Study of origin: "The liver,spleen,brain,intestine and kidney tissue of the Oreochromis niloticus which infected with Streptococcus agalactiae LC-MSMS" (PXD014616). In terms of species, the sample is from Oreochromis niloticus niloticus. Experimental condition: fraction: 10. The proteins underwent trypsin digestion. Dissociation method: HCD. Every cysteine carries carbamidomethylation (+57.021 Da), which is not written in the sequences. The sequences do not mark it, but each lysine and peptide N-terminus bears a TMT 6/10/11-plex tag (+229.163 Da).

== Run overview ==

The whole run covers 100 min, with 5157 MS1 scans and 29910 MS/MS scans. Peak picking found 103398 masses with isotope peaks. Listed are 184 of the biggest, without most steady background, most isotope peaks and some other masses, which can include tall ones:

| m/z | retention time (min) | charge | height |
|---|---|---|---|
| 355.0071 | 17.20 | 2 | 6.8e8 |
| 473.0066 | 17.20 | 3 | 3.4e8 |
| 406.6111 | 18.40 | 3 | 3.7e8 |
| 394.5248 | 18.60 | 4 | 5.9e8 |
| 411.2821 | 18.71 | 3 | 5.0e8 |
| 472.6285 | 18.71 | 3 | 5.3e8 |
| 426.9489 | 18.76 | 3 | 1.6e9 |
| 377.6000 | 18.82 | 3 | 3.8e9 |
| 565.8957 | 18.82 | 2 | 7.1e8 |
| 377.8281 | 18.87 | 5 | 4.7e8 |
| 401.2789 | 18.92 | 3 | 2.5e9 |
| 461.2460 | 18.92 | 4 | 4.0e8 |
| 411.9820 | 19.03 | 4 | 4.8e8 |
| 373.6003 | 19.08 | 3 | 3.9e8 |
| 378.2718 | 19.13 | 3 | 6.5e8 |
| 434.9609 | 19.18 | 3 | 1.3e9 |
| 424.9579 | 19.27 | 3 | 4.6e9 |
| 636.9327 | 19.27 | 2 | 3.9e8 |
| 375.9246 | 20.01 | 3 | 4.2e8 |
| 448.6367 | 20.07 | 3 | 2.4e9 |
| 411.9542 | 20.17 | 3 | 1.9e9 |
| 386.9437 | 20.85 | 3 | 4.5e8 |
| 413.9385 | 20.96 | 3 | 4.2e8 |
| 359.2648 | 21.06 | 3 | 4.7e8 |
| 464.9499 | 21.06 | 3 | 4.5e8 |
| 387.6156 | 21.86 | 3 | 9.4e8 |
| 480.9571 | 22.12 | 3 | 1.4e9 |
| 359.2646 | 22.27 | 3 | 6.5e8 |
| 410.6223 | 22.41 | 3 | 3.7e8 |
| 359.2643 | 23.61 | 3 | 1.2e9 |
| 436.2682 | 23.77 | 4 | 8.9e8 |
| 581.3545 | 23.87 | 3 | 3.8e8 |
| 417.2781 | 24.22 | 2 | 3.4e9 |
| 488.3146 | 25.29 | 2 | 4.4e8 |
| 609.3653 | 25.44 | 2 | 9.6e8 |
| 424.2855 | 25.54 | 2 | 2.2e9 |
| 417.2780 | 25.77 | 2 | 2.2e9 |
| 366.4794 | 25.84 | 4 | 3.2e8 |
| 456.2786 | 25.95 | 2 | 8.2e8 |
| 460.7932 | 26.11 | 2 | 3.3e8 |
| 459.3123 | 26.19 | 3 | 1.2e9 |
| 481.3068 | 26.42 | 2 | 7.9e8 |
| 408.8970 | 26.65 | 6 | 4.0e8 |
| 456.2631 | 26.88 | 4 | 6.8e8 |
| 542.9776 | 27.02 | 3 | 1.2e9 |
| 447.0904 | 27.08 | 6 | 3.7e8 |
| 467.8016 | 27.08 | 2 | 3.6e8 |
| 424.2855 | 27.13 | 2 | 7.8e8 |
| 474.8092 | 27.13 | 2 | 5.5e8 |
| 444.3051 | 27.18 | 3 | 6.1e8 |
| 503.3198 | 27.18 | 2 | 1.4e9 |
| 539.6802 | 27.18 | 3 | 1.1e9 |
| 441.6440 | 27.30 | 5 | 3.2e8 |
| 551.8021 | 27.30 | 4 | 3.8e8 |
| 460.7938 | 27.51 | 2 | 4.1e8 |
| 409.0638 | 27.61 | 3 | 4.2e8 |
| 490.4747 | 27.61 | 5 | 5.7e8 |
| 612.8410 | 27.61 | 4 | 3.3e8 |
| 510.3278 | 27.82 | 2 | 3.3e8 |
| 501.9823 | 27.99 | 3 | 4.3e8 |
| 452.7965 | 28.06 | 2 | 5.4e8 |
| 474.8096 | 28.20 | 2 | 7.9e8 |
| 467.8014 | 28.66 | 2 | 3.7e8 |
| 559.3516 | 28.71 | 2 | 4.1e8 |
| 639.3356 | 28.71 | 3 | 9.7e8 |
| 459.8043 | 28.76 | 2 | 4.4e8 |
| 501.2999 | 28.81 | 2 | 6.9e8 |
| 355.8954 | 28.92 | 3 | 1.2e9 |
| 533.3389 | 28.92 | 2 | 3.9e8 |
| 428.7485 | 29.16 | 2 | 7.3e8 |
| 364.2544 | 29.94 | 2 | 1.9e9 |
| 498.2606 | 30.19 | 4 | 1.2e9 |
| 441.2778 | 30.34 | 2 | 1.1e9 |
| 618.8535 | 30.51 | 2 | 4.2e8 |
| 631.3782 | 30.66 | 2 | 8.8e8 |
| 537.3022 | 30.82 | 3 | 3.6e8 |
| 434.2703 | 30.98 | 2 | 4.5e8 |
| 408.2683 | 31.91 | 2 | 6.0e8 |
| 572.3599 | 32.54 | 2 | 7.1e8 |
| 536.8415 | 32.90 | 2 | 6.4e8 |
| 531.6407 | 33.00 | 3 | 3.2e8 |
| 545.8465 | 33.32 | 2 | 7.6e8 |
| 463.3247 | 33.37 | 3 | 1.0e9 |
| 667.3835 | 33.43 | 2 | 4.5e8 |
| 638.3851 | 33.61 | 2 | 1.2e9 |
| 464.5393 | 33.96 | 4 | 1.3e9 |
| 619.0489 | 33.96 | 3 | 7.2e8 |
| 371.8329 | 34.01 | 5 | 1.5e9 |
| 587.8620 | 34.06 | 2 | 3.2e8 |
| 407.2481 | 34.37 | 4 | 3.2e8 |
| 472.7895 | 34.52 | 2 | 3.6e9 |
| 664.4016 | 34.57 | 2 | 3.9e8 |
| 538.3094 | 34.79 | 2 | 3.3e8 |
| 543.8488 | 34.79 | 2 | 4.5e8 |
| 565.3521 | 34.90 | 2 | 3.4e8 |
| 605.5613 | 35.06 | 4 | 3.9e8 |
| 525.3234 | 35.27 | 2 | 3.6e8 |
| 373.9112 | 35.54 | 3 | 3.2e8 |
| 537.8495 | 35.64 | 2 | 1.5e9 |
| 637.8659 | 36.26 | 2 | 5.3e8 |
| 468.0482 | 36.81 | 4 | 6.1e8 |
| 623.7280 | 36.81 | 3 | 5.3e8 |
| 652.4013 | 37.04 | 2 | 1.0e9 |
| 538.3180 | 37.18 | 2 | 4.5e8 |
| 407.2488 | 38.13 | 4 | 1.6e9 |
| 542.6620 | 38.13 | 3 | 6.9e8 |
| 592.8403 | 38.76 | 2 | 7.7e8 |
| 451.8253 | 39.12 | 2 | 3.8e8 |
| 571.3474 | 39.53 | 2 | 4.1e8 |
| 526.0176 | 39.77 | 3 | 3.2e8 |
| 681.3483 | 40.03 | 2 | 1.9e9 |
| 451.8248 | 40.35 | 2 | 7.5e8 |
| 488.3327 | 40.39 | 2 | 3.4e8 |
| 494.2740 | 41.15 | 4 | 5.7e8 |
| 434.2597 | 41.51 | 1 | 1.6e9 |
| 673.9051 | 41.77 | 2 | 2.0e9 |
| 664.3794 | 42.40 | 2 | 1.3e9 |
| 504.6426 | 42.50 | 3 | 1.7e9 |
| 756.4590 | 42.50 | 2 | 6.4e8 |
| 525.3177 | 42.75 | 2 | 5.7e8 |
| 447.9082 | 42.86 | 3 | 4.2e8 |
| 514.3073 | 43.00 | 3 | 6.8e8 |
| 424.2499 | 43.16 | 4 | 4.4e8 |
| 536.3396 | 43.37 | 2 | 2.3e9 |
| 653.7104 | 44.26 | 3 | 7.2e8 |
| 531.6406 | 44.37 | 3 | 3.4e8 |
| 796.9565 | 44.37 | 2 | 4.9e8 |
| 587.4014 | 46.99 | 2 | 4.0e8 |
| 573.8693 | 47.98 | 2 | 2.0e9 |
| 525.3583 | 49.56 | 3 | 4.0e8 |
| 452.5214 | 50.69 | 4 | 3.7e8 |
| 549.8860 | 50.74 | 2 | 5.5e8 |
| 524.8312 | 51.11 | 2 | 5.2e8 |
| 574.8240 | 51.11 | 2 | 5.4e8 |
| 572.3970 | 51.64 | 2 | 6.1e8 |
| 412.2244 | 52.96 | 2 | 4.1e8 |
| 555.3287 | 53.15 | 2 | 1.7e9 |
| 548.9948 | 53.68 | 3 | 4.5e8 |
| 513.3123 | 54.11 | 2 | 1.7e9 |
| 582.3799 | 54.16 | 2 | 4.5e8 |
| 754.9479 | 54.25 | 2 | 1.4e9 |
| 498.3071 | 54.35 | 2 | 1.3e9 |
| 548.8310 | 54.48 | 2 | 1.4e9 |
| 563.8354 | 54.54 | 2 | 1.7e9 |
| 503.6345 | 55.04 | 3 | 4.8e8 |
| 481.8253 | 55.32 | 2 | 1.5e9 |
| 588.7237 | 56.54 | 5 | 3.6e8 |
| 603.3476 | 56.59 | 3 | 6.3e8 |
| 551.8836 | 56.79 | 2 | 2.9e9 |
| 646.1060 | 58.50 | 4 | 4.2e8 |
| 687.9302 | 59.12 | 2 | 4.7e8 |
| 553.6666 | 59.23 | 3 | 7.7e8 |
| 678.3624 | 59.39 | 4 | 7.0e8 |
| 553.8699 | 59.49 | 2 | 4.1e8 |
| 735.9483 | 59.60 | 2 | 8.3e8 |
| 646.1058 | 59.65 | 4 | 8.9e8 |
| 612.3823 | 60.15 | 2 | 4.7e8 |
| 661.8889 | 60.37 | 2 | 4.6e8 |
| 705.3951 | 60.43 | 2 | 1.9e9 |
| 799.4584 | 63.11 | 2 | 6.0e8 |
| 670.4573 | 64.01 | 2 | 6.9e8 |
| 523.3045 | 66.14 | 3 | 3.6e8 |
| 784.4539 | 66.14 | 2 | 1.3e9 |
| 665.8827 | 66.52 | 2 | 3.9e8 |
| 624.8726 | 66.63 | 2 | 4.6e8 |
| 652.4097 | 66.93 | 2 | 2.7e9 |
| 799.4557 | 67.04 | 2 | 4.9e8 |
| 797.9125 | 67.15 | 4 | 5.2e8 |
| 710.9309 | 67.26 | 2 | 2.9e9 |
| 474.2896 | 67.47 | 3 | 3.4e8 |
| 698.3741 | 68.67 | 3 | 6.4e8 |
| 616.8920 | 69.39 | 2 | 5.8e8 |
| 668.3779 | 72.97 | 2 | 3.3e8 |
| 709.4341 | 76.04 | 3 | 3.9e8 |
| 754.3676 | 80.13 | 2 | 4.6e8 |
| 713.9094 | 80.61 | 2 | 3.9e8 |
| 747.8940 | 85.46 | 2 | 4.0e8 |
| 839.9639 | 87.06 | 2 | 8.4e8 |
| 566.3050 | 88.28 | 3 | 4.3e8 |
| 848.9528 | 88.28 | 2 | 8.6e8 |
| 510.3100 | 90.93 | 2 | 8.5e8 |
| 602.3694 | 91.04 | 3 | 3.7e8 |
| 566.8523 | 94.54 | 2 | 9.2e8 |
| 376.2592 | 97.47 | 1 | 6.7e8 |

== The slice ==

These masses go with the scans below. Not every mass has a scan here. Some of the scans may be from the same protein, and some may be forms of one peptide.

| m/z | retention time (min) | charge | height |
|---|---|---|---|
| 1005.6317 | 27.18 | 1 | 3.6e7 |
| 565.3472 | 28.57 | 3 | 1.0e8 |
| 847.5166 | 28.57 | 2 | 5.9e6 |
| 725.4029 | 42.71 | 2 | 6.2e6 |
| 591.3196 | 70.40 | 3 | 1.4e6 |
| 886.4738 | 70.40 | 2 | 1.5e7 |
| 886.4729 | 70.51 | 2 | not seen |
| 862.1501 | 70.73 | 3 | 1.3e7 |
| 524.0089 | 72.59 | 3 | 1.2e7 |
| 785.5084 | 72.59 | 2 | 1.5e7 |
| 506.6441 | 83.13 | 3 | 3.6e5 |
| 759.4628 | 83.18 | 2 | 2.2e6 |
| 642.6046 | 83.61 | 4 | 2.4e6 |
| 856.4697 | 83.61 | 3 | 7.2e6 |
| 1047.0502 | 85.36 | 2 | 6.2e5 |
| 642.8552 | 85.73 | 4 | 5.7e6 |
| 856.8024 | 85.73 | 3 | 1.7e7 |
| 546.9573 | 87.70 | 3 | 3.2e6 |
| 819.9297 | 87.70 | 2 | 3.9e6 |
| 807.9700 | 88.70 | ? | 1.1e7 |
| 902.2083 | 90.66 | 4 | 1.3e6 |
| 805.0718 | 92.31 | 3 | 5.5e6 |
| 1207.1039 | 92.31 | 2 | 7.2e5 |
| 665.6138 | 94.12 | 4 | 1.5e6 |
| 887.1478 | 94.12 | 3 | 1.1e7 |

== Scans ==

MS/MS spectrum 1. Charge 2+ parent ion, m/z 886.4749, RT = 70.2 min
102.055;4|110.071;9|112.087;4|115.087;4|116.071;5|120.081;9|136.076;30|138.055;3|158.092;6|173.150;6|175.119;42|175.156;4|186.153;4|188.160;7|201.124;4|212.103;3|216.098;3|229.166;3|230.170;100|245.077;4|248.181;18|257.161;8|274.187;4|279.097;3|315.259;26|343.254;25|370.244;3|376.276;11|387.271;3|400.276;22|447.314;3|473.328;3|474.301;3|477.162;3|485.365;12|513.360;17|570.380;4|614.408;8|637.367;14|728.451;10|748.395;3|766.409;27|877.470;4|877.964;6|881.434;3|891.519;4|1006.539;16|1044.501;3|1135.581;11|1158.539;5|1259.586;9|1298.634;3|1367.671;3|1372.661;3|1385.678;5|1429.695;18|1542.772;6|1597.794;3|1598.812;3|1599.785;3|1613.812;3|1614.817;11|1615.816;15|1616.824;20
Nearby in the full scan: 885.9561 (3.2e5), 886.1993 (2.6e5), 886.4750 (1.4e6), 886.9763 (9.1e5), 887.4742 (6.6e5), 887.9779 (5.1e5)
Fragment annotation:
175.119  y1 +R
274.187  y2 +V
387.271  y3 +L
474.301  y4 +S
637.367  y5 +Y
766.409  y6 +E
881.434  y7 +D
1044.501  y8 +Y
1158.539  y9 +N
1259.586  y10 +T
1372.661  y11 +I
1429.695  y12 +G
343.254  b1 +I
400.276  b2 +G
513.360  b3 +I
614.408  b4 +T
728.451  b5 +N
891.519  b6 +Y
1006.539  b7 +D
1135.581  b8 +E
1298.634  b9 +Y
1385.678  b10 +S
158.092  y1-NH3
257.161  y2-NH3
370.244  y3-NH3
748.395  y6-H2O
1367.671  b10-H2O
315.259  a1
485.365  a3
877.470  precursor-H2O(2+)
877.964  precursor-NH3(2+)
201.124  int SL
216.098  int TN
245.077  int DE
279.097  int YD
102.055  imm(E)
112.087  imm(R-NH3)
136.076  imm(Y)
230.170  intact tag
Leading candidate: IGITNYDEYSLVR (confidence 0.99)
Protein: Talin 1 (TLN1, I3K0F0)

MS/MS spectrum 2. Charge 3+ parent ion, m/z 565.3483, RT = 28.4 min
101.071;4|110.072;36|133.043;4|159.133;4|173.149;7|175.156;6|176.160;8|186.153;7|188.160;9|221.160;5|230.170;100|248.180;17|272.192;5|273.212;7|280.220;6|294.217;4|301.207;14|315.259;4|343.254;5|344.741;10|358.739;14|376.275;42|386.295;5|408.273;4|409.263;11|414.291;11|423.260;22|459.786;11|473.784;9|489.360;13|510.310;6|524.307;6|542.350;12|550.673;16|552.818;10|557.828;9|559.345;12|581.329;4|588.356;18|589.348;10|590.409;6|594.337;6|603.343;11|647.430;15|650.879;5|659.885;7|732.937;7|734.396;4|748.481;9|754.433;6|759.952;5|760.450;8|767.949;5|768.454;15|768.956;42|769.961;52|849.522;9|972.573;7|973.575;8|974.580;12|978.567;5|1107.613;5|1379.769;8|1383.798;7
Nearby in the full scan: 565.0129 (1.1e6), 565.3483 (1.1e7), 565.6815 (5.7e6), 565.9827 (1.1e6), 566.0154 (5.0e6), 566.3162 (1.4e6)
Fragment annotation:
376.275  y1 +K
489.360  y2 +L
590.409  y3 +T
647.430  y4 +G
748.481  y5 +T
849.522  y6 +T
978.567  y7 +E
1107.613  y8 +E
294.217  b1(2+) +K
358.739  b2(2+) +E
423.260  b3(2+) +E
473.784  b4(2+) +T
524.307  b5(2+) +T
552.818  b6(2+) +G
603.343  b7(2+) +T
659.885  b8(2+) +L
594.337  b7-H2O(2+)
650.879  b8-H2O(2+)
559.345  precursor-H2O(3+)
230.170  intact tag
Leading candidate: KEETTGTLK (confidence 0.99)
Protein: Talin 1 (TLN1, I3K0F0)

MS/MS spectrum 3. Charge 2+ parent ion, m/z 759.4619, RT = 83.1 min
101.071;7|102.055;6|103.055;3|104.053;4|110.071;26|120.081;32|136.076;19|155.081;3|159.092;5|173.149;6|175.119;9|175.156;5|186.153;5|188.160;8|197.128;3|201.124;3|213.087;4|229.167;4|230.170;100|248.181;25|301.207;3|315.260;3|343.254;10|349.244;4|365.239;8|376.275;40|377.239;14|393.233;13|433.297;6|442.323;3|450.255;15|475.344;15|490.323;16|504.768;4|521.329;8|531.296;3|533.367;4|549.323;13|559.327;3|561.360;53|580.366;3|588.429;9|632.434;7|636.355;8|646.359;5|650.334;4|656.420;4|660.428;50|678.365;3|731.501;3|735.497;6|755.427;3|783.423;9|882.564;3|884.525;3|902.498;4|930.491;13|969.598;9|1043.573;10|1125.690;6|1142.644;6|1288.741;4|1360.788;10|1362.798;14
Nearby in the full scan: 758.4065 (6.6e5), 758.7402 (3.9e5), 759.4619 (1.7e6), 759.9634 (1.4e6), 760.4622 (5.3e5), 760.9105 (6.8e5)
Fragment annotation:
376.275  y1 +K
475.344  y2 +V
588.429  y3 +L
735.497  y4 +F
882.564  y5 +F
969.598  y6 +S
1125.690  y8 +GV
393.233  b1 +Y
450.255  b2 +G
549.323  b3 +V
636.355  b4 +S
783.423  b5 +F
930.491  b6 +F
1043.573  b7 +L
1142.644  b8 +V
365.239  a1
521.329  a3
755.427  a5
902.498  a6
120.081  imm(F)
136.076  imm(Y)
230.170  intact tag
Leading candidate: YGVSFFLVK (confidence 0.99)
Protein: Talin 1 (TLN1, I3K0F0)

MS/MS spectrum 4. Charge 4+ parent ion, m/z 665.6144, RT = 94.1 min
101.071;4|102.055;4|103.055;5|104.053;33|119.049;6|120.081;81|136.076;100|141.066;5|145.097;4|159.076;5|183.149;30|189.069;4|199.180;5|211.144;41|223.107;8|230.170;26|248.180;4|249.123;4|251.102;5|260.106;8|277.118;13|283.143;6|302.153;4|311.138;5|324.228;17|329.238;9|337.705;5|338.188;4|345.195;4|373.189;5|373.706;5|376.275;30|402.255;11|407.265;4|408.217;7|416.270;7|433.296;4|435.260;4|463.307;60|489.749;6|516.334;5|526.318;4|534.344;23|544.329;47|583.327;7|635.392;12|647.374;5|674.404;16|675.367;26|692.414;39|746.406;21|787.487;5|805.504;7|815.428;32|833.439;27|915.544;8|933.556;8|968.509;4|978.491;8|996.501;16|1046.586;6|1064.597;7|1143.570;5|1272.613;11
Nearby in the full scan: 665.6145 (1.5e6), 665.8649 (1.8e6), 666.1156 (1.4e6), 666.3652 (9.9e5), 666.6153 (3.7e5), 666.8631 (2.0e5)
Fragment annotation:
376.275  y1 +K
463.307  y2 +S
534.344  y3 +A
635.392  y4 +T
692.414  y5 +G
805.504  y6 +I
933.556  y8 +GA
1064.597  y9 +M
329.238  b1 +V
416.270  b2 +S
544.329  b3 +Q
675.367  b4 +M
746.406  b5 +A
833.439  b6 +S
996.501  b7 +Y
1143.570  b8 +F
1272.613  b9 +E
674.404  y5-H2O
337.705  y5-H2O(2+)
787.487  y6-H2O
915.544  y8-H2O
1046.586  y9-H2O
526.318  b3-H2O
815.428  b6-H2O
978.491  b7-H2O
516.334  a3
647.374  a4
968.509  a7
141.066  int AS-H2O
159.076  int AS
183.149  int PL-CO
189.069  int MG
211.144  int PL
223.107  int SY-CO
249.123  int FE-CO
251.102  int SY
260.106  int QM
277.118  int FE
283.143  int YF-CO
302.153  int IMG
311.138  int YF
324.228  int PLI
373.189  int IMGA
583.327  int PLIMGA
101.071  imm(Q)
102.055  imm(E)
104.053  imm(M)
120.081  imm(F)
136.076  imm(Y)
230.170  intact tag
Leading candidate: VSQMASYFEPLIMGAIGTASK (confidence 0.99)
Protein: Talin 1 (TLN1, I3K0F0)

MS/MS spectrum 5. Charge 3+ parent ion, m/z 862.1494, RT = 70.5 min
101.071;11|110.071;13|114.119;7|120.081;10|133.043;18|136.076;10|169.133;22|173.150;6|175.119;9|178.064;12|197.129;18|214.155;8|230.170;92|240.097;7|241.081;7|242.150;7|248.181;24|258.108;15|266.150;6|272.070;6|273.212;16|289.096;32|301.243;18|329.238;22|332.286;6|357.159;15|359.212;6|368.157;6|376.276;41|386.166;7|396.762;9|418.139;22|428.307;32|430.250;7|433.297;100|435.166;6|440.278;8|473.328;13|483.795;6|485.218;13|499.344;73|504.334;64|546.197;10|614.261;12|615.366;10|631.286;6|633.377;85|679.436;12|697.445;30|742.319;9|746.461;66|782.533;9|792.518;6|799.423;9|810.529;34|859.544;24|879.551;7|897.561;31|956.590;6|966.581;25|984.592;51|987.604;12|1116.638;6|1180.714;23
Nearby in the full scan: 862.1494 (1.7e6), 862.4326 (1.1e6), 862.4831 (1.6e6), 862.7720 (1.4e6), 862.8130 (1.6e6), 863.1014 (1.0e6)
Fragment annotation:
376.276  y1 +K
433.297  y2 +G
504.334  y3 +A
633.377  y4 +E
746.461  y5 +I
859.544  y6 +L
987.604  y7 +Q
1116.638  y8 +E
329.238  b1 +V
428.307  b2 +V
499.344  b3 +A
697.445  b5 +PT
810.529  b6 +I
897.561  b7 +S
984.592  b8 +S
1180.714  b10 +PV
615.366  y4-H2O
679.436  b5-H2O
792.518  b6-H2O
879.551  b7-H2O
966.581  b8-H2O
301.243  a1
782.533  a6
169.133  int PV-CO
197.129  int PV
214.155  int QL-CO
240.097  int QE-H2O
242.150  int QL
258.108  int QE
289.096  int CQ
357.159  int PVC
368.157  int QEQ-H2O
386.166  int QEQ
418.139  int CQE
485.218  int PVCQ
546.197  int CQEQ
614.261  int PVCQE
742.319  int PVCQEQ
101.071  imm(Q)
133.043  imm(C(cam))
230.170  intact tag
Leading candidate: VVAPTISSPVCQEQLIEAGK (confidence 0.99)
Protein: Talin 1 (TLN1, I3K0F0)

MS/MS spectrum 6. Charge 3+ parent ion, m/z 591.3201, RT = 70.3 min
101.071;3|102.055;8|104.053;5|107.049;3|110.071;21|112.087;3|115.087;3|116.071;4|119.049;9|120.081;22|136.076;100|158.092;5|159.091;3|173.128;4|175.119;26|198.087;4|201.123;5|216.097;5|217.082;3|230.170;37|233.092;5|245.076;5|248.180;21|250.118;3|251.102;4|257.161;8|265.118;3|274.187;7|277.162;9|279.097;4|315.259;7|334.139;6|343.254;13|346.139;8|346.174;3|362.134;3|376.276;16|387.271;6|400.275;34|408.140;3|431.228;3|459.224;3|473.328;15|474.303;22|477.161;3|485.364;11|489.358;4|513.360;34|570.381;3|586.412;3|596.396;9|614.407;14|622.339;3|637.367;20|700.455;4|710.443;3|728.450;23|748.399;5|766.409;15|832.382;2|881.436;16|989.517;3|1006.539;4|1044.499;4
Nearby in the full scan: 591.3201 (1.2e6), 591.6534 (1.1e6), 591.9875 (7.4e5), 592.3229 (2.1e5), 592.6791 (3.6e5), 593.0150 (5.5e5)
Same neutral mass as scan 1, in a different charge state and at about the same time. Recurring here: that scan's y1, y2, y3, y4, y5, y6, y7 and y8.
Fragment annotation:
175.119  y1 +R
274.187  y2 +V
387.271  y3 +L
474.303  y4 +S
637.367  y5 +Y
766.409  y6 +E
881.436  y7 +D
1044.499  y8 +Y
343.254  b1 +I
400.275  b2 +G
513.360  b3 +I
614.407  b4 +T
728.450  b5 +N
1006.539  b7 +YD
158.092  y1-NH3
257.161  y2-NH3
748.399  y6-H2O
596.396  b4-H2O
710.443  b5-H2O
989.517  b7-NH3
315.259  a1
485.364  a3
586.412  a4
700.455  a5
173.128  int SL-CO
198.087  int TN-H2O
201.123  int SL
216.097  int TN
217.082  int DE-CO
233.092  int YS-H2O
245.076  int DE
251.102  int YS
279.097  int YD
408.140  int YDE
102.055  imm(E)
112.087  imm(R-NH3)
136.076  imm(Y)
230.170  intact tag
Leading candidate: IGITNYDEYSLVR (confidence 0.99)
Protein: Talin 1 (TLN1, I3K0F0)

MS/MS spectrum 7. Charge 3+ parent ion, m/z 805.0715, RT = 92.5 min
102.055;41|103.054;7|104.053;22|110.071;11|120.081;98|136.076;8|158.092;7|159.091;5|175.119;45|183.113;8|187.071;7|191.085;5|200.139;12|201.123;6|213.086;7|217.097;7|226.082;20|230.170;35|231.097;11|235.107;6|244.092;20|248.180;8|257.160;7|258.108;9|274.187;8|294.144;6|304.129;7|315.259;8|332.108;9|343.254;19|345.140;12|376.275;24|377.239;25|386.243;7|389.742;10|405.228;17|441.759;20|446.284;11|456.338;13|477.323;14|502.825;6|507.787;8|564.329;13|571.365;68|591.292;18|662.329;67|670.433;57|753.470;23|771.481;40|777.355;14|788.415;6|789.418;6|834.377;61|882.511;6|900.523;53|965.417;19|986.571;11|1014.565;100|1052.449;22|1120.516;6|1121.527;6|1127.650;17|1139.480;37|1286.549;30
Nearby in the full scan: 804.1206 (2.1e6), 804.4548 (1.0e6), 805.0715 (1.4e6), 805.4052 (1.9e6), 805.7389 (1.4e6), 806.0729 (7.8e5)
Fragment annotation:
175.119  y1 +R
274.187  y2 +V
405.228  y3 +M
591.292  y5 +GE
662.329  y6 +A
777.355  y7 +D
834.377  y8 +G
965.417  y9 +M
1052.449  y10 +S
1139.480  y11 +S
1286.549  y12 +F
343.254  b1 +I
456.338  b2 +L
571.365  b3 +D
670.433  b4 +V
771.481  b5 +T
900.523  b6 +E
1014.565  b7 +N
1127.650  b8 +I
158.092  y1-NH3
257.160  y2-NH3
753.470  b5-H2O
882.511  b6-H2O
315.259  a1
986.571  a7
183.113  int VT-H2O
187.071  int DA
201.123  int VT
213.086  int TE-H2O
217.097  int FS-H2O
226.082  int EN-H2O
231.097  int TE
235.107  int FS
244.092  int EN
258.108  int AGE
345.140  int TEN
102.055  imm(E)
104.053  imm(M)
120.081  imm(F)
230.170  intact tag
Leading candidate: ILDVTENIFSSMGDAGEMVR (confidence 0.99)
Protein: Talin 1 (TLN1, I3K0F0)

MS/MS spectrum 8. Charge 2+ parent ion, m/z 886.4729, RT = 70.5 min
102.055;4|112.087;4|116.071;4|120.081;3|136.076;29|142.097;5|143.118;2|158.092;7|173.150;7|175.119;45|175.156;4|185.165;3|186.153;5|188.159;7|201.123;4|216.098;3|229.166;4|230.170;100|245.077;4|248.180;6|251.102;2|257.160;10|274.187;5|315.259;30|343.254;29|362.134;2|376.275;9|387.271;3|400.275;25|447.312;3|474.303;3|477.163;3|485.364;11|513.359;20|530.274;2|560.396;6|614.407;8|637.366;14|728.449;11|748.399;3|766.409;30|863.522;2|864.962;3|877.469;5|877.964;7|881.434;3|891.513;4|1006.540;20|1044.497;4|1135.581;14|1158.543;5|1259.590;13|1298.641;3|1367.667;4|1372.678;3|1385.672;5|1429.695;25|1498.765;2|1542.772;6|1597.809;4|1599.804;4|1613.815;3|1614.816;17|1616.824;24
The same precursor as scan 1 and at about the same time. The peaks in common include that scan's y5, y6, y7, y8, y9, y10, y11 and y12.
Fragment annotation:
175.119  y1 +R
274.187  y2 +V
387.271  y3 +L
474.303  y4 +S
637.366  y5 +Y
766.409  y6 +E
881.434  y7 +D
1044.497  y8 +Y
1158.543  y9 +N
1259.590  y10 +T
1372.678  y11 +I
1429.695  y12 +G
343.254  b1 +I
400.275  b2 +G
513.359  b3 +I
614.407  b4 +T
728.449  b5 +N
891.513  b6 +Y
1006.540  b7 +D
1135.581  b8 +E
1298.641  b9 +Y
1385.672  b10 +S
1498.765  b11 +L
158.092  y1-NH3
257.160  y2-NH3
748.399  y6-H2O
1367.667  b10-H2O
315.259  a1
485.364  a3
863.522  a6
877.469  precursor-H2O(2+)
877.964  precursor-NH3(2+)
201.123  int SL
216.098  int TN
245.077  int DE
251.102  int YS
102.055  imm(E)
112.087  imm(R-NH3)
136.076  imm(Y)
230.170  intact tag
Leading candidate: IGITNYDEYSLVR (confidence 0.99)
Protein: Talin 1 (TLN1, I3K0F0)

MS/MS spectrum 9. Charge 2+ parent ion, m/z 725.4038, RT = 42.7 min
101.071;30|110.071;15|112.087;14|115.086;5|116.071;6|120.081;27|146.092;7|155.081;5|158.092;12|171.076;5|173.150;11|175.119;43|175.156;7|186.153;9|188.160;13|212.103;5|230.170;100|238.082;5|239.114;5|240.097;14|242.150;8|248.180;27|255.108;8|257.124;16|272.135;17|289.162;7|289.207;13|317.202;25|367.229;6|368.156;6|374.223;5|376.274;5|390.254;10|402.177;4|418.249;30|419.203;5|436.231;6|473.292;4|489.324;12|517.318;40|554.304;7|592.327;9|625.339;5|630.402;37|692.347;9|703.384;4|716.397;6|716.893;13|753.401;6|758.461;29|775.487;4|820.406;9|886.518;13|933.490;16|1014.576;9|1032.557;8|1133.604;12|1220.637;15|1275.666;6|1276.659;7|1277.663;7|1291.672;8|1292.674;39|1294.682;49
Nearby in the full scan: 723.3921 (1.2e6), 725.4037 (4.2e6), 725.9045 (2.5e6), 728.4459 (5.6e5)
Fragment annotation:
175.119  y1 +R
289.162  y2 +N
436.231  y3 +F
692.347  y5 +QQ
820.406  y6 +Q
933.490  y7 +L
1032.557  y8 +V
1133.604  y9 +T
317.202  b1 +S
418.249  b2 +T
517.318  b3 +V
630.402  b4 +L
758.461  b5 +Q
886.518  b6 +Q
1014.576  b7 +Q
158.092  y1-NH3
272.135  y2-NH3
419.203  y3-NH3
289.207  a1
390.254  a2
489.324  a3
716.397  precursor-H2O(2+)
716.893  precursor-NH3(2+)
242.150  int LQ
257.124  int QQ
101.071  imm(Q)
112.087  imm(R-NH3)
120.081  imm(F)
230.170  intact tag
Leading candidate: STVLQQQFNR (confidence 0.99)
Protein: Talin 1 (TLN1, I3K0F0)

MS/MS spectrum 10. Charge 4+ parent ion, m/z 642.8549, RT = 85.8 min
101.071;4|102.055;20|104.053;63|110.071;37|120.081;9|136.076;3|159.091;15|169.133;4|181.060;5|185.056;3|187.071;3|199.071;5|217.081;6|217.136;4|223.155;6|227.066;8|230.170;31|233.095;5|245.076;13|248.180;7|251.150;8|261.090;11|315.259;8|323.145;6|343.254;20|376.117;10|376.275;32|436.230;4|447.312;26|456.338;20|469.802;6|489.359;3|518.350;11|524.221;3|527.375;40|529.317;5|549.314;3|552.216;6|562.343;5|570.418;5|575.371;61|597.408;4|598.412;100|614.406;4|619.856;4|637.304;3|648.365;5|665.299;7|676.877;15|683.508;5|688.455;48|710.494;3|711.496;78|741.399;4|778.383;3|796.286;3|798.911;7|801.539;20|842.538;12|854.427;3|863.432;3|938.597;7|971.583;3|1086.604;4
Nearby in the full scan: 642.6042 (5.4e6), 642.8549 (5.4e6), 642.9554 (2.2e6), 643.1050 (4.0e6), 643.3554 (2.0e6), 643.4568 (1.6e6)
Fragment annotation:
376.275  y1 +K
447.312  y2 +A
518.350  y3 +A
575.371  y4 +G
688.455  y5 +L
801.539  y6 +L
938.597  y7 +H
469.802  y7(2+)
562.343  y9(2+) +GQ
619.856  y10(2+) +N(deam)
648.365  y11(2+) +G
676.877  y12(2+) +G
741.399  y13(2+) +E
798.911  y14(2+) +D
863.432  y15(2+) +E
343.254  b1 +L
456.338  b2 +L
527.375  b3 +A
598.412  b4 +A
711.496  b5 +L
842.538  b6 +M
971.583  b7 +E
1086.604  b8 +D
854.427  y15-H2O(2+)
315.259  a1
570.418  a4
187.071  int EG
217.081  int ED-CO
223.155  int HL-CO
227.066  int ED-H2O
233.095  int ME-CO
245.076  int ED
251.150  int HL
261.090  int ME
323.145  int GQH
376.117  int MED
436.230  int GQHL
101.071  imm(Q)
102.055  imm(E)
104.053  imm(M)
110.071  imm(H)
230.170  intact tag
Leading candidate: LLAALMEDEGGN(deam)GQHLLGAAK with an M+1 precursor (confidence 0.90)
Protein: Talin 1 (TLN1, I3K0F0)

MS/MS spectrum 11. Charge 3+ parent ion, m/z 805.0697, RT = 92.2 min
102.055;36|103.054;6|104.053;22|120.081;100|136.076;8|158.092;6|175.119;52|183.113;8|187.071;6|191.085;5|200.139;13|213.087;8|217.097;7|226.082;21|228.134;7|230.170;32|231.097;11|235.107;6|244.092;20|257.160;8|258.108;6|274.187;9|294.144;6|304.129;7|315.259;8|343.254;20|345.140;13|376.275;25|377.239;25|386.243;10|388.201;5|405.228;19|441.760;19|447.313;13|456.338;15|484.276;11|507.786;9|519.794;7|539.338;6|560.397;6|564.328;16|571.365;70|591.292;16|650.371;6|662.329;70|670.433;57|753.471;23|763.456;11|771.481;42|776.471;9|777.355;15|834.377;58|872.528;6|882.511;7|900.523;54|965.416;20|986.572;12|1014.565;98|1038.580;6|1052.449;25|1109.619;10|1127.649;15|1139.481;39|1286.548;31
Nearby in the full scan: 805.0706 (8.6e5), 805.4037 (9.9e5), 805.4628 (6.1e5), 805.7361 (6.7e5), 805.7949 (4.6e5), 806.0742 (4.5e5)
The same precursor as scan 7 and at about the same time. Recurring here: scan 7's y5, y6, y7, y8, y9, y10, y11 and y12.
Fragment annotation:
175.119  y1 +R
274.187  y2 +V
405.228  y3 +M
591.292  y5 +GE
662.329  y6 +A
777.355  y7 +D
834.377  y8 +G
965.416  y9 +M
1052.449  y10 +S
1139.481  y11 +S
1286.548  y12 +F
343.254  b1 +I
456.338  b2 +L
571.365  b3 +D
670.433  b4 +V
771.481  b5 +T
900.523  b6 +E
1014.565  b7 +N
1127.649  b8 +I
158.092  y1-NH3
257.160  y2-NH3
388.201  y3-NH3
753.471  b5-H2O
882.511  b6-H2O
315.259  a1
872.528  a6
986.572  a7
187.071  int DA
200.139  int NI-CO
213.087  int TE-H2O
217.097  int FS-H2O
226.082  int EN-H2O
228.134  int NI
231.097  int TE
235.107  int FS
244.092  int EN
258.108  int AGE
345.140  int TEN
102.055  imm(E)
104.053  imm(M)
120.081  imm(F)
230.170  intact tag
Leading candidate: ILDVTENIFSSMGDAGEMVR (confidence 0.99)
Protein: Talin 1 (TLN1, I3K0F0)

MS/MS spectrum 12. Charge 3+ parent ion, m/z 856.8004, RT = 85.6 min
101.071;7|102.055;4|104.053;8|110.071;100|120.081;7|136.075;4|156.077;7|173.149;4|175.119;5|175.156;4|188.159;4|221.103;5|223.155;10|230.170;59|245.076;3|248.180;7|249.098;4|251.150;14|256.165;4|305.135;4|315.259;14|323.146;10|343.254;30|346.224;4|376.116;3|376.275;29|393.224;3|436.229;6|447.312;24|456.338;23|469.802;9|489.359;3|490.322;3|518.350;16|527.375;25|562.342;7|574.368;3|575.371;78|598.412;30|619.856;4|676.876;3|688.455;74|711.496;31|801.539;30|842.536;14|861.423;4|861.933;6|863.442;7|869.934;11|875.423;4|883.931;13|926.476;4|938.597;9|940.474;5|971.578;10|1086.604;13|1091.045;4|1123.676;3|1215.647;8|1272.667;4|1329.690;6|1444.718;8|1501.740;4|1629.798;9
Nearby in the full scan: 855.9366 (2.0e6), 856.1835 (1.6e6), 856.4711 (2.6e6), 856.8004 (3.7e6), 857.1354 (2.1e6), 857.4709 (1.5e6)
Fragment annotation:
376.275  y1 +K
447.312  y2 +A
518.350  y3 +A
575.371  y4 +G
688.455  y5 +L
801.539  y6 +L
938.597  y7 +H
469.802  y7(2+)
1123.676  y9 +GQ
562.342  y9(2+)
619.856  y10(2+) +N(deam)
676.876  y12(2+) +GG
343.254  b1 +L
456.338  b2 +L
527.375  b3 +A
598.412  b4 +A
711.496  b5 +L
842.536  b6 +M
971.578  b7 +E
1086.604  b8 +D
1215.647  b9 +E
1272.667  b10 +G
1329.690  b11 +G
1444.718  b12 +N(deam)
1501.740  b13 +G
1629.798  b14 +Q
883.931  b15(2+) +H
940.474  b16(2+) +L
875.423  b15-NH3(2+)
315.259  a1
223.155  int HL-CO
245.076  int ED
251.150  int HL
256.165  int LAA
323.146  int GQH
376.116  int MED
436.229  int GQHL
101.071  imm(Q)
102.055  imm(E)
104.053  imm(M)
110.071  imm(H)
230.170  intact tag
Leading candidate: LLAALMEDEGGN(deam)GQHLLGAAK with an M+1 precursor (confidence 0.90)
Protein: Talin 1 (TLN1, I3K0F0)

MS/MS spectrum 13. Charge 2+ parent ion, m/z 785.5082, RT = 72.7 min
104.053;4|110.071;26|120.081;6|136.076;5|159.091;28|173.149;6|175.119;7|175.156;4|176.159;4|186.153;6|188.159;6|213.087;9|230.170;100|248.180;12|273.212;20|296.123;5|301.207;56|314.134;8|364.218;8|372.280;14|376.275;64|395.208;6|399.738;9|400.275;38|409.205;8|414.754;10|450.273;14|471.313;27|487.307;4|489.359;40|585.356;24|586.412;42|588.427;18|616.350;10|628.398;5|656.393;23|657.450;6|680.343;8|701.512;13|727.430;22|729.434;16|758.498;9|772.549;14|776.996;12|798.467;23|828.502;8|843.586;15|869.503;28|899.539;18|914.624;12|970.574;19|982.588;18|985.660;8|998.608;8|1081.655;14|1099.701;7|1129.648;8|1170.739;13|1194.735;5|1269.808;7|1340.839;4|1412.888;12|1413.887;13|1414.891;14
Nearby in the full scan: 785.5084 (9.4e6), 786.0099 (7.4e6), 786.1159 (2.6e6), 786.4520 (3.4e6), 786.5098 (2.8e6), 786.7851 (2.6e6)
Fragment annotation:
376.275  y1 +K
489.359  y2 +L
588.427  y3 +V
701.512  y4 +L
772.549  y5 +A
843.586  y6 +A
914.624  y7 +A
985.660  y8 +A
1099.701  y9 +N
1170.739  y10 +A
1269.808  y11 +V
301.207  b1 +A
400.275  b2 +V
471.313  b3 +A
585.356  b4 +N
656.393  b5 +A
727.430  b6 +A
798.467  b7 +A
869.503  b8 +A
982.588  b9 +L
1081.655  b10 +V
1194.735  b11 +L
273.212  a1
372.280  a2
628.398  a5
776.996  precursor-NH3(2+)
230.170  intact tag
Leading candidate: AVANAAAALVLK (confidence 0.99)
Protein: Talin 1 (TLN1, I3K0F0)

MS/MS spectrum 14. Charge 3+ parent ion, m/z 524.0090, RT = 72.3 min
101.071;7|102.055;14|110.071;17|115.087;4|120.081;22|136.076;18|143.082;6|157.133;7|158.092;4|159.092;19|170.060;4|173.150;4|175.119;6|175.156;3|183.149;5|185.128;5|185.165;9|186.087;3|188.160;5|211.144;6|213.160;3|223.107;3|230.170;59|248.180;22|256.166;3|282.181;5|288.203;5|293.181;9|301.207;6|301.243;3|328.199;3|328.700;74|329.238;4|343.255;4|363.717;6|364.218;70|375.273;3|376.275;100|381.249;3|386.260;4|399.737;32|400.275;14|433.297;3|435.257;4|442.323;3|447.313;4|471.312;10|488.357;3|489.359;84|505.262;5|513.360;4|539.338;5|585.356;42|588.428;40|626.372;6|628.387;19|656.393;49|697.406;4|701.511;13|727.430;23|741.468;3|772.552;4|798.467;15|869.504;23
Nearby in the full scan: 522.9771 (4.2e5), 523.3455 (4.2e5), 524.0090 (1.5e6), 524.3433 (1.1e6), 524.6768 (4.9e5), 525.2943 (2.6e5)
The same neutral mass as scan 13, in a different charge state and at about the same time. Shared peaks include scan 13's b6, b7, b8, y1, y2, y3, y4 and y5.
Fragment annotation:
376.275  y1 +K
489.359  y2 +L
588.428  y3 +V
701.511  y4 +L
772.552  y5 +A
301.207  b1 +A
400.275  b2 +V
471.312  b3 +A
585.356  b4 +N
656.393  b5 +A
727.430  b6 +A
798.467  b7 +A
869.504  b8 +A
115.087  int AA-CO
143.082  int AA
157.133  int AL-CO
158.092  int AN-CO
185.128  int AL
185.165  int LV-CO
186.087  int AN
213.160  int LV
256.166  int AAL
230.170  intact tag
Leading candidate: AVANAAAALVLK (confidence 0.99)
Protein: Talin 1 (TLN1, I3K0F0)
Probable second peptide in the scan: VIADLEASYK (3+), giving b2 442.323, b3 513.360, y2 539.338, y3 626.372, b4 628.387, y4 697.406, b5 741.468

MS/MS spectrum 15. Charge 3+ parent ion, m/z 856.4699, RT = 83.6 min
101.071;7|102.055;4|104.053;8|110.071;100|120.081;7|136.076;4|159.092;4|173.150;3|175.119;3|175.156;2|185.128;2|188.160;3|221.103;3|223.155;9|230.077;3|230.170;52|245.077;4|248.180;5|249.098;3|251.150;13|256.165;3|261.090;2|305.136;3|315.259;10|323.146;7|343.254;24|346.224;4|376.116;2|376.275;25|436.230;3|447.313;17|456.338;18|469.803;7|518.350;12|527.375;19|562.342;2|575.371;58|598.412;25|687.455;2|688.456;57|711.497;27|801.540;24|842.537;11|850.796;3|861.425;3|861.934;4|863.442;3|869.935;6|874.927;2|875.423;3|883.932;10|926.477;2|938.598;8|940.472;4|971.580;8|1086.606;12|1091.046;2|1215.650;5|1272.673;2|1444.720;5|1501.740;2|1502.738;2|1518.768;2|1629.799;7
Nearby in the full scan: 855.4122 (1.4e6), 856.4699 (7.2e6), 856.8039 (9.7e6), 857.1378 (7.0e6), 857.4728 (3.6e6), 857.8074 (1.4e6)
Fragment annotation:
376.275  y1 +K
447.313  y2 +A
518.350  y3 +A
575.371  y4 +G
688.456  y5 +L
801.540  y6 +L
938.598  y7 +H
469.803  y7(2+)
562.342  y9(2+) +GQ
863.442  y15(2+)
343.254  b1 +L
456.338  b2 +L
527.375  b3 +A
598.412  b4 +A
711.497  b5 +L
842.537  b6 +M
971.580  b7 +E
1086.606  b8 +D
1215.650  b9 +E
1272.673  b10 +G
1444.720  b12 +GN(deam)
1501.740  b13 +G
1629.799  b14 +Q
883.932  b15(2+) +H
940.472  b16(2+) +L
874.927  b15-H2O(2+)
875.423  b15-NH3(2+)
315.259  a1
850.796  precursor-NH3(3+)
185.128  int LA
223.155  int HL-CO
230.077  int GGN(deam)
245.077  int ED
251.150  int HL
256.165  int LAA
261.090  int ME
323.146  int GQH
376.116  int MED
436.230  int GQHL
101.071  imm(Q)
102.055  imm(E)
104.053  imm(M)
110.071  imm(H)
230.170  intact tag
1502.738  b13 isotope
Leading candidate: LLAALMEDEGGN(deam)GQHLLGAAK (confidence 0.98)
Protein: Talin 1 (TLN1, I3K0F0)

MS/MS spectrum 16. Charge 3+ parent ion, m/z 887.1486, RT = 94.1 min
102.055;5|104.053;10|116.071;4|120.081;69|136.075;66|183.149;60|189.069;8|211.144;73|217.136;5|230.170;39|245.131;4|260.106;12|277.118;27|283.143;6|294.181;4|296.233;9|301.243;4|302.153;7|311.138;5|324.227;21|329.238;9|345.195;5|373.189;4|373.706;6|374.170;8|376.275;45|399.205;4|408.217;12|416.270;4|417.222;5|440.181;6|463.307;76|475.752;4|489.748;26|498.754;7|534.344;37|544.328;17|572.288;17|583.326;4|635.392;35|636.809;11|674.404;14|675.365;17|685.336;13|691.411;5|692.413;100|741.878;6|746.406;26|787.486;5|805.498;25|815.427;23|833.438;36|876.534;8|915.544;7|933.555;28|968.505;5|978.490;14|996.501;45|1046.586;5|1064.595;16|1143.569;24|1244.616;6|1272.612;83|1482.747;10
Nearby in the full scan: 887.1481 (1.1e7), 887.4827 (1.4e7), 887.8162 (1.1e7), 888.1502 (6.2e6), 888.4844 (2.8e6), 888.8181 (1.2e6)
The same neutral mass as scan 4, at another charge and at about the same time. Recurring here: that scan's y1, y2, y3, y4, y5, y6, y8 and y9.
Fragment annotation:
376.275  y1 +K
463.307  y2 +S
534.344  y3 +A
635.392  y4 +T
692.413  y5 +G
805.498  y6 +I
876.534  y7 +A
933.555  y8 +G
1064.595  y9 +M
329.238  b1 +V
416.270  b2 +S
544.328  b3 +Q
675.365  b4 +M
746.406  b5 +A
833.438  b6 +S
996.501  b7 +Y
1143.569  b8 +F
1272.612  b9 +E
1482.747  b11 +PL
674.404  y5-H2O
787.486  y6-H2O
915.544  y8-H2O
1046.586  y9-H2O
815.427  b6-H2O
978.490  b7-H2O
301.243  a1
968.505  a7
1244.616  a9
183.149  int PL-CO
189.069  int MG
211.144  int PL
217.136  int IM-CO
245.131  int IM
260.106  int QM
277.118  int FE
283.143  int YF-CO
302.153  int IMG
311.138  int YF
324.227  int PLI
373.189  int IMGA
374.170  int FEP
440.181  int YFE
583.326  int PLIMGA
102.055  imm(E)
104.053  imm(M)
120.081  imm(F)
136.075  imm(Y)
230.170  intact tag
Leading candidate: VSQMASYFEPLIMGAIGTASK (confidence 0.99)
Protein: Talin 1 (TLN1, I3K0F0)

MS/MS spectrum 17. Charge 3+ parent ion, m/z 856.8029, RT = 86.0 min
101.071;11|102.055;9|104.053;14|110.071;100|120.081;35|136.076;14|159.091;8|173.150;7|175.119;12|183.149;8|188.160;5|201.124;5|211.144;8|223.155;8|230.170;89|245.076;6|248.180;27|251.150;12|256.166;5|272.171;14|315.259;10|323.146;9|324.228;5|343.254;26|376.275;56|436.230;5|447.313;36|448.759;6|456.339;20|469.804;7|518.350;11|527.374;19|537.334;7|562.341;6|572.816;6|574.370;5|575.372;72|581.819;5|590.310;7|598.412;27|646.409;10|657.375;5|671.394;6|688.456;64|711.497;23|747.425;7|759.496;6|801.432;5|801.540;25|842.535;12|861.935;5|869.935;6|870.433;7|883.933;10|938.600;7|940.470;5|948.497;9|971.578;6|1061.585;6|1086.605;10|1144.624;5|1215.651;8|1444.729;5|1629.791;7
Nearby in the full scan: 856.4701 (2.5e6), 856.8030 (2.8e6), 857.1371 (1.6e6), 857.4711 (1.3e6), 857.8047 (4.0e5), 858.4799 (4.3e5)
Fragment annotation:
376.275  y1 +K
447.313  y2 +A
518.350  y3 +A
575.372  y4 +G
688.456  y5 +L
801.540  y6 +L
938.600  y7 +H
469.804  y7(2+)
562.341  y9(2+) +GQ
343.254  b1 +L
456.339  b2 +L
527.374  b3 +A
598.412  b4 +A
711.497  b5 +L
842.535  b6 +M
971.578  b7 +E
1086.605  b8 +D
1215.651  b9 +E
1444.729  b12 +GGN(deam)
1629.791  b14 +GQ
883.933  b15(2+) +H
940.470  b16(2+) +L
315.259  a1
223.155  int HL-CO
245.076  int ED
251.150  int HL
256.166  int LAA
323.146  int GQH
436.230  int GQHL
101.071  imm(Q)
102.055  imm(E)
104.053  imm(M)
110.071  imm(H)
230.170  intact tag
Leading candidate: LLAALMEDEGGN(deam)GQHLLGAAK with an M+1 precursor (confidence 0.90)
Protein: Talin 1 (TLN1, I3K0F0)

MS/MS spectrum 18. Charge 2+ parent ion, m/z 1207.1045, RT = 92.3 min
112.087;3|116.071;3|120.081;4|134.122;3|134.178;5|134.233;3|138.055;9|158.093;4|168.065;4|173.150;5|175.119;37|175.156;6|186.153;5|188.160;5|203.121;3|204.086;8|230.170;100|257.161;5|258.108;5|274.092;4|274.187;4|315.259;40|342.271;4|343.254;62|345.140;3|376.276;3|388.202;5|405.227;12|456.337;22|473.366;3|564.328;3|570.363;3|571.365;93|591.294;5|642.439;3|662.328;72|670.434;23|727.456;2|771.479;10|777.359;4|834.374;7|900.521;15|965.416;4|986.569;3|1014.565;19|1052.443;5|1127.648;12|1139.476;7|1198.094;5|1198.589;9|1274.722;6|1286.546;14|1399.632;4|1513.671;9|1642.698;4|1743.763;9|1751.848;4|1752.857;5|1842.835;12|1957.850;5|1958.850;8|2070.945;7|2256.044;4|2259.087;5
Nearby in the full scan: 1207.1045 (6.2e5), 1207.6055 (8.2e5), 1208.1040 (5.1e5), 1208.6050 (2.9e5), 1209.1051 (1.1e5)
The same neutral mass as scan 7, in a different charge state and at about the same time. Recurring here: that scan's y5, y6, y7, y8, y9, y10, y11 and y12.
Fragment annotation:
175.119  y1 +R
274.187  y2 +V
405.227  y3 +M
591.294  y5 +GE
662.328  y6 +A
777.359  y7 +D
834.374  y8 +G
965.416  y9 +M
1052.443  y10 +S
1139.476  y11 +S
1286.546  y12 +F
1399.632  y13 +I
1513.671  y14 +N
1743.763  y16 +TE
1842.835  y17 +V
1957.850  y18 +D
2070.945  y19 +L
343.254  b1 +I
456.337  b2 +L
571.365  b3 +D
670.434  b4 +V
771.479  b5 +T
900.521  b6 +E
1014.565  b7 +N
1127.648  b8 +I
1274.722  b9 +F
158.093  y1-NH3
257.161  y2-NH3
388.202  y3-NH3
315.259  a1
642.439  a4
986.569  a7
1198.094  precursor-H2O(2+)
1198.589  precursor-NH3(2+)
258.108  int AGE
345.140  int TEN
112.087  imm(R-NH3)
120.081  imm(F)
230.170  intact tag
1958.850  y18 isotope
Leading candidate: ILDVTENIFSSMGDAGEMVR (confidence 0.99)
Protein: Talin 1 (TLN1, I3K0F0)

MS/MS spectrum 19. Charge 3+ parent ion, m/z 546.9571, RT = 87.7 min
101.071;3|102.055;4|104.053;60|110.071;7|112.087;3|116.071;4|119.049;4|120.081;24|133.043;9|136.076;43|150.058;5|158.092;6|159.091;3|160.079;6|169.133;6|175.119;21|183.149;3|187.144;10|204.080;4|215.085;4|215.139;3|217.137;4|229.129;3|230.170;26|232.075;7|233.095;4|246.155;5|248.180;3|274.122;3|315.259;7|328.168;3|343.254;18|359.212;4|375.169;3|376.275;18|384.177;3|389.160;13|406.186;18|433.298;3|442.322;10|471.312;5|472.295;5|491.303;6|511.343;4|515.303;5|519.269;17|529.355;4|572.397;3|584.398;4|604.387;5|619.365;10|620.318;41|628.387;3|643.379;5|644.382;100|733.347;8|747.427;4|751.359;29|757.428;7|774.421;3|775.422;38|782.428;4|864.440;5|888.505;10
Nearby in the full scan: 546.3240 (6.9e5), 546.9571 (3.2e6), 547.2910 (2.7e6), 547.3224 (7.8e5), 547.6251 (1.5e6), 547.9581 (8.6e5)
Fragment annotation:
175.119  y1 +R
246.155  y2 +A
406.186  y3 +C
519.269  y4 +I
620.318  y5 +T
751.359  y6 +M
864.440  y7 +L
343.254  b1 +I
442.322  b2 +V
529.355  b3 +S
644.382  b4 +D
775.422  b5 +M
888.505  b6 +L
158.092  y1-NH3
229.129  y2-NH3
389.160  y3-NH3
733.347  y6-H2O
511.343  b3-H2O
315.259  a1
747.427  a5
187.144  int TI-CO
204.080  int CA-CO
215.085  int MT-H2O
215.139  int TI
232.075  int CA
233.095  int MT
274.122  int IC
375.169  int TIC
104.053  imm(M)
112.087  imm(R-NH3)
133.043  imm(C(cam))
230.170  intact tag
Leading candidate: IVSDMLMTICAR (confidence 0.99)
Protein: Talin 1 (TLN1, I3K0F0)

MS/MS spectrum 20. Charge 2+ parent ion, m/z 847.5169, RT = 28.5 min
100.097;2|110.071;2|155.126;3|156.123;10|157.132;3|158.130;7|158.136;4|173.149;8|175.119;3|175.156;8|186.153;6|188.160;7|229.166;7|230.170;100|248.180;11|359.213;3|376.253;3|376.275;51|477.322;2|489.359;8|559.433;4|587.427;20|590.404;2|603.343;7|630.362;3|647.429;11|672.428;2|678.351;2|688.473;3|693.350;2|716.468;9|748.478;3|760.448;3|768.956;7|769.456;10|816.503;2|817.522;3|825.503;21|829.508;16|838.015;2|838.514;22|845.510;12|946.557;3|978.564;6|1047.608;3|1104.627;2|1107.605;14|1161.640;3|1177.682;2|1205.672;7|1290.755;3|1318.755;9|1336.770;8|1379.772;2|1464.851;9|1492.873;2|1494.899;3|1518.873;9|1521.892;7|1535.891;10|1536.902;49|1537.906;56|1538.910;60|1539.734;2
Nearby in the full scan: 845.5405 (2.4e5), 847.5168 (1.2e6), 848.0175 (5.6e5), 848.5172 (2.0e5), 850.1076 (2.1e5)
Same neutral mass as scan 2, in a different charge state and at about the same time. The peaks in common include scan 2's b7(2+), y1, y2, y3, y4, y5, y7 and y8.
Fragment annotation:
376.275  y1 +K
489.359  y2 +L
590.404  y3 +T
647.429  y4 +G
748.478  y5 +T
978.564  y7 +ET
1107.605  y8 +E
587.427  b1 +K
716.468  b2 +E
845.510  b3 +E
946.557  b4 +T
1047.608  b5 +T
1104.627  b6 +G
1205.672  b7 +T
603.343  b7(2+)
1318.755  b8 +L
559.433  a1
688.473  a2
817.522  a3
1177.682  a7
1290.755  a8
838.514  precursor-H2O(2+)
230.170  intact tag
Leading candidate: KEETTGTLK (confidence 0.99)
Protein: Talin 1 (TLN1, I3K0F0)

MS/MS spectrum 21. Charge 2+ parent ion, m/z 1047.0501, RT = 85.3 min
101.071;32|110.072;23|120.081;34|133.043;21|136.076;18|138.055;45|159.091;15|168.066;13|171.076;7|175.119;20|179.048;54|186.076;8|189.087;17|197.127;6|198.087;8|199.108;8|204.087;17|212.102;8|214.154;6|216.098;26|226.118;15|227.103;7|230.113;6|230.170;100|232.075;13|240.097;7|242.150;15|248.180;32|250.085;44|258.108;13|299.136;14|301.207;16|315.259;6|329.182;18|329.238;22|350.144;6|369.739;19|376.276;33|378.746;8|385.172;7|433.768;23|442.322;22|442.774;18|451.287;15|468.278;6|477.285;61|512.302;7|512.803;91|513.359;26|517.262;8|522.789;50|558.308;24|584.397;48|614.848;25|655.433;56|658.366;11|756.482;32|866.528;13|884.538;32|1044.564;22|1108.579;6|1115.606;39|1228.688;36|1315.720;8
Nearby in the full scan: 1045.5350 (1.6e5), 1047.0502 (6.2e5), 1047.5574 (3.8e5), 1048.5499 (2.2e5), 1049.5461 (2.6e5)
Fragment annotation:
179.048  y1 +C
250.085  y2 +A
329.238  b1 +V
442.322  b2 +I
513.359  b3 +A
584.397  b4 +A
655.433  b5 +A
756.482  b6 +T
884.538  b7 +Q
1044.564  b8 +C
1115.606  b9 +A
1228.688  b10 +L
1315.720  b11 +S
232.075  y2-H2O
866.528  b7-H2O
329.182  int SQL
101.071  imm(Q)
133.043  imm(C(cam))
230.170  intact tag
Leading candidate: VIAAATQCALSTSQLVAC (confidence 0.99)
Protein: Talin 1 (TLN1, I3K0F0)

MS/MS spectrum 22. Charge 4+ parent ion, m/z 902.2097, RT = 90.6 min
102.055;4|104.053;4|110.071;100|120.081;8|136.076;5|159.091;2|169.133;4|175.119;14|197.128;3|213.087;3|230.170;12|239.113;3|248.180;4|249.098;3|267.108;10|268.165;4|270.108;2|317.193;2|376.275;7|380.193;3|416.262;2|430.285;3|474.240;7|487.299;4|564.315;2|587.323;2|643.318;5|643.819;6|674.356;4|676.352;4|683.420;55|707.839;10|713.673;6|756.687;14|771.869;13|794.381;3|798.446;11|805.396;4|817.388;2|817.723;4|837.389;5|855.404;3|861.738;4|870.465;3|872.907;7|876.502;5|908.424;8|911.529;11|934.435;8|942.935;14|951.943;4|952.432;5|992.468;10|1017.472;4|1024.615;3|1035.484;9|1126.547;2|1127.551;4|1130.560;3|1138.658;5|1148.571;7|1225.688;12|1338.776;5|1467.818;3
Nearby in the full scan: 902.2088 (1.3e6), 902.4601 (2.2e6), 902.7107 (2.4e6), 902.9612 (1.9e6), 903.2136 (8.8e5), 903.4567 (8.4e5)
Fragment annotation:
175.119  y1 +R
317.193  y3 +AA
416.262  y4 +V
487.299  y5 +A
683.420  y7 +PV
798.446  y8 +D
911.529  y9 +I
1024.615  y10 +L
1138.658  y11 +N
1225.688  y12 +S
1338.776  y13 +I
1467.818  y14 +E
474.240  b2 +ED
587.323  b3 +I
674.356  b4 +S
805.396  b5 +M
934.435  b6 +E
1035.484  b7 +T
1148.571  b8 +L
643.318  b9(2+) +H
707.839  b10(2+) +E
771.869  b11(2+) +Q
837.389  b12(2+) +M
872.907  b13(2+) +A
908.424  b14(2+) +A
951.943  b15(2+) +S
713.673  b17(3+) +VH
756.687  b18(3+) +E
794.381  b19(3+) +I
1017.472  b7-H2O
1130.560  b8-H2O
942.935  b15-H2O(2+)
992.468  b16-H2O(2+)
169.133  int PV-CO
197.128  int PV
213.087  int DP
239.113  int HE-CO
249.098  int HE-H2O
267.108  int HE
268.165  int PVA
380.193  int LHE
102.055  imm(E)
104.053  imm(M)
110.071  imm(H)
230.170  intact tag
643.819  b9(2+) isotope
Leading candidate: EDISMETLHEQMAASVHEISNLIDPVAVAAR (confidence 0.99)
Protein: Talin 1 (TLN1, I3K0F0)

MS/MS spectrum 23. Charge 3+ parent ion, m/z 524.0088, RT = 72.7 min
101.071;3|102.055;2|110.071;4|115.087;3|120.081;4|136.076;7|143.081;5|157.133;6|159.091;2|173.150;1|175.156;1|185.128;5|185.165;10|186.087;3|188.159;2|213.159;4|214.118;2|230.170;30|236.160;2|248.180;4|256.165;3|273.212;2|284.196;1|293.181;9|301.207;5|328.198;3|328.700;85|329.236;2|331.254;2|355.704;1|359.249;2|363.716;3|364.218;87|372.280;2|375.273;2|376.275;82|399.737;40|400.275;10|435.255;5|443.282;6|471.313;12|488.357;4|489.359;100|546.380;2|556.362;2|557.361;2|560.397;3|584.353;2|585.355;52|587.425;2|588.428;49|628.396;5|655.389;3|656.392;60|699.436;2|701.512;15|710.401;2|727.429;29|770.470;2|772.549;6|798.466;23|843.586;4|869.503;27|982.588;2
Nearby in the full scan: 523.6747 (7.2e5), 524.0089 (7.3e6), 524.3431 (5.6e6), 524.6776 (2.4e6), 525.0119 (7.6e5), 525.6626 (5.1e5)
Same precursor as scan 14 and at about the same time. Shared peaks include scan 14's b6, b7, b8, y1, y2, y3, y4 and y5.
Fragment annotation:
376.275  y1 +K
489.359  y2 +L
588.428  y3 +V
701.512  y4 +L
772.549  y5 +A
843.586  y6 +A
301.207  b1 +A
400.275  b2 +V
471.313  b3 +A
585.355  b4 +N
656.392  b5 +A
727.429  b6 +A
798.466  b7 +A
869.503  b8 +A
982.588  b9 +L
359.249  y1-NH3
710.401  b6-NH3
273.212  a1
372.280  a2
557.361  a4
628.396  a5
699.436  a6
770.470  a7
115.087  int AA-CO
143.081  int AA
157.133  int AL-CO
185.128  int AL
185.165  int LV-CO
186.087  int AN
213.159  int LV
214.118  int AAA
256.165  int AAL
284.196  int ALV
230.170  intact tag
Leading candidate: AVANAAAALVLK (confidence 0.99)
Protein: Talin 1 (TLN1, I3K0F0)

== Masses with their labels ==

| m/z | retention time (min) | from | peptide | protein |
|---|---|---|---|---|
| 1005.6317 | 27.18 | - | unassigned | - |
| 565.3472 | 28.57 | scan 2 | KEETTGTLK | TLN1 |
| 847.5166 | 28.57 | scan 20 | KEETTGTLK | TLN1 |
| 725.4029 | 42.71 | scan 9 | STVLQQQFNR | TLN1 |
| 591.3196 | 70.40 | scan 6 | IGITNYDEYSLVR | TLN1 |
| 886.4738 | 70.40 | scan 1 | IGITNYDEYSLVR | TLN1 |
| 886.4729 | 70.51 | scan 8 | IGITNYDEYSLVR | TLN1 |
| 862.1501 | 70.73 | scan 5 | VVAPTISSPVCQEQLIEAGK | TLN1 |
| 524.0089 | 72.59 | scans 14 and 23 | AVANAAAALVLK | TLN1 |
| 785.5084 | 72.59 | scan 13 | AVANAAAALVLK | TLN1 |
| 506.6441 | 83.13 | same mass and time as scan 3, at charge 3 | YGVSFFLVK | TLN1 |
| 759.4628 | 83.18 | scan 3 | YGVSFFLVK | TLN1 |
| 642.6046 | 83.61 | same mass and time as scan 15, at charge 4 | LLAALMEDEGGN(deam)GQHLLGAAK | TLN1 |
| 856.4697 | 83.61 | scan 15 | LLAALMEDEGGN(deam)GQHLLGAAK | TLN1 |
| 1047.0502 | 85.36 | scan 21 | VIAAATQCALSTSQLVAC | TLN1 |
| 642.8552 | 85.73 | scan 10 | LLAALMEDEGGN(deam)GQHLLGAAK with an M+1 precursor | TLN1 |
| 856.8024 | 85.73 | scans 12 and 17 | LLAALMEDEGGN(deam)GQHLLGAAK with an M+1 precursor | TLN1 |
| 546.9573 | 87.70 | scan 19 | IVSDMLMTICAR | TLN1 |
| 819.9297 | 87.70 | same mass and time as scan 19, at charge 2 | IVSDMLMTICAR | TLN1 |
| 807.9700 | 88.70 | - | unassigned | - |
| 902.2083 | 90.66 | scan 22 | EDISMETLHEQMAASVHEISNLIDPVAVAAR | TLN1 |
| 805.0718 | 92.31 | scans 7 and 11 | ILDVTENIFSSMGDAGEMVR | TLN1 |
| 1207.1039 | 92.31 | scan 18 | ILDVTENIFSSMGDAGEMVR | TLN1 |
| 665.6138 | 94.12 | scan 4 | VSQMASYFEPLIMGAIGTASK | TLN1 |
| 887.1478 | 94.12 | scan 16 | VSQMASYFEPLIMGAIGTASK | TLN1 |

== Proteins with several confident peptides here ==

- Scans 1, 2, 3, 4, 5, 6, 7, 8, 9, 10, 11, 12, 13, 14, 15, 16, 17, 18, 19, 20, 21, 22 and 23: 12 peptides of Talin 1 (TLN1, I3K0F0). These scans cover residues 107-131, 138-146, 308-316, 429-438, 593-613, 685-696, 713-730, 733-752, 816-835, 1699-1729 and 1739-1759 of its 2550 residues.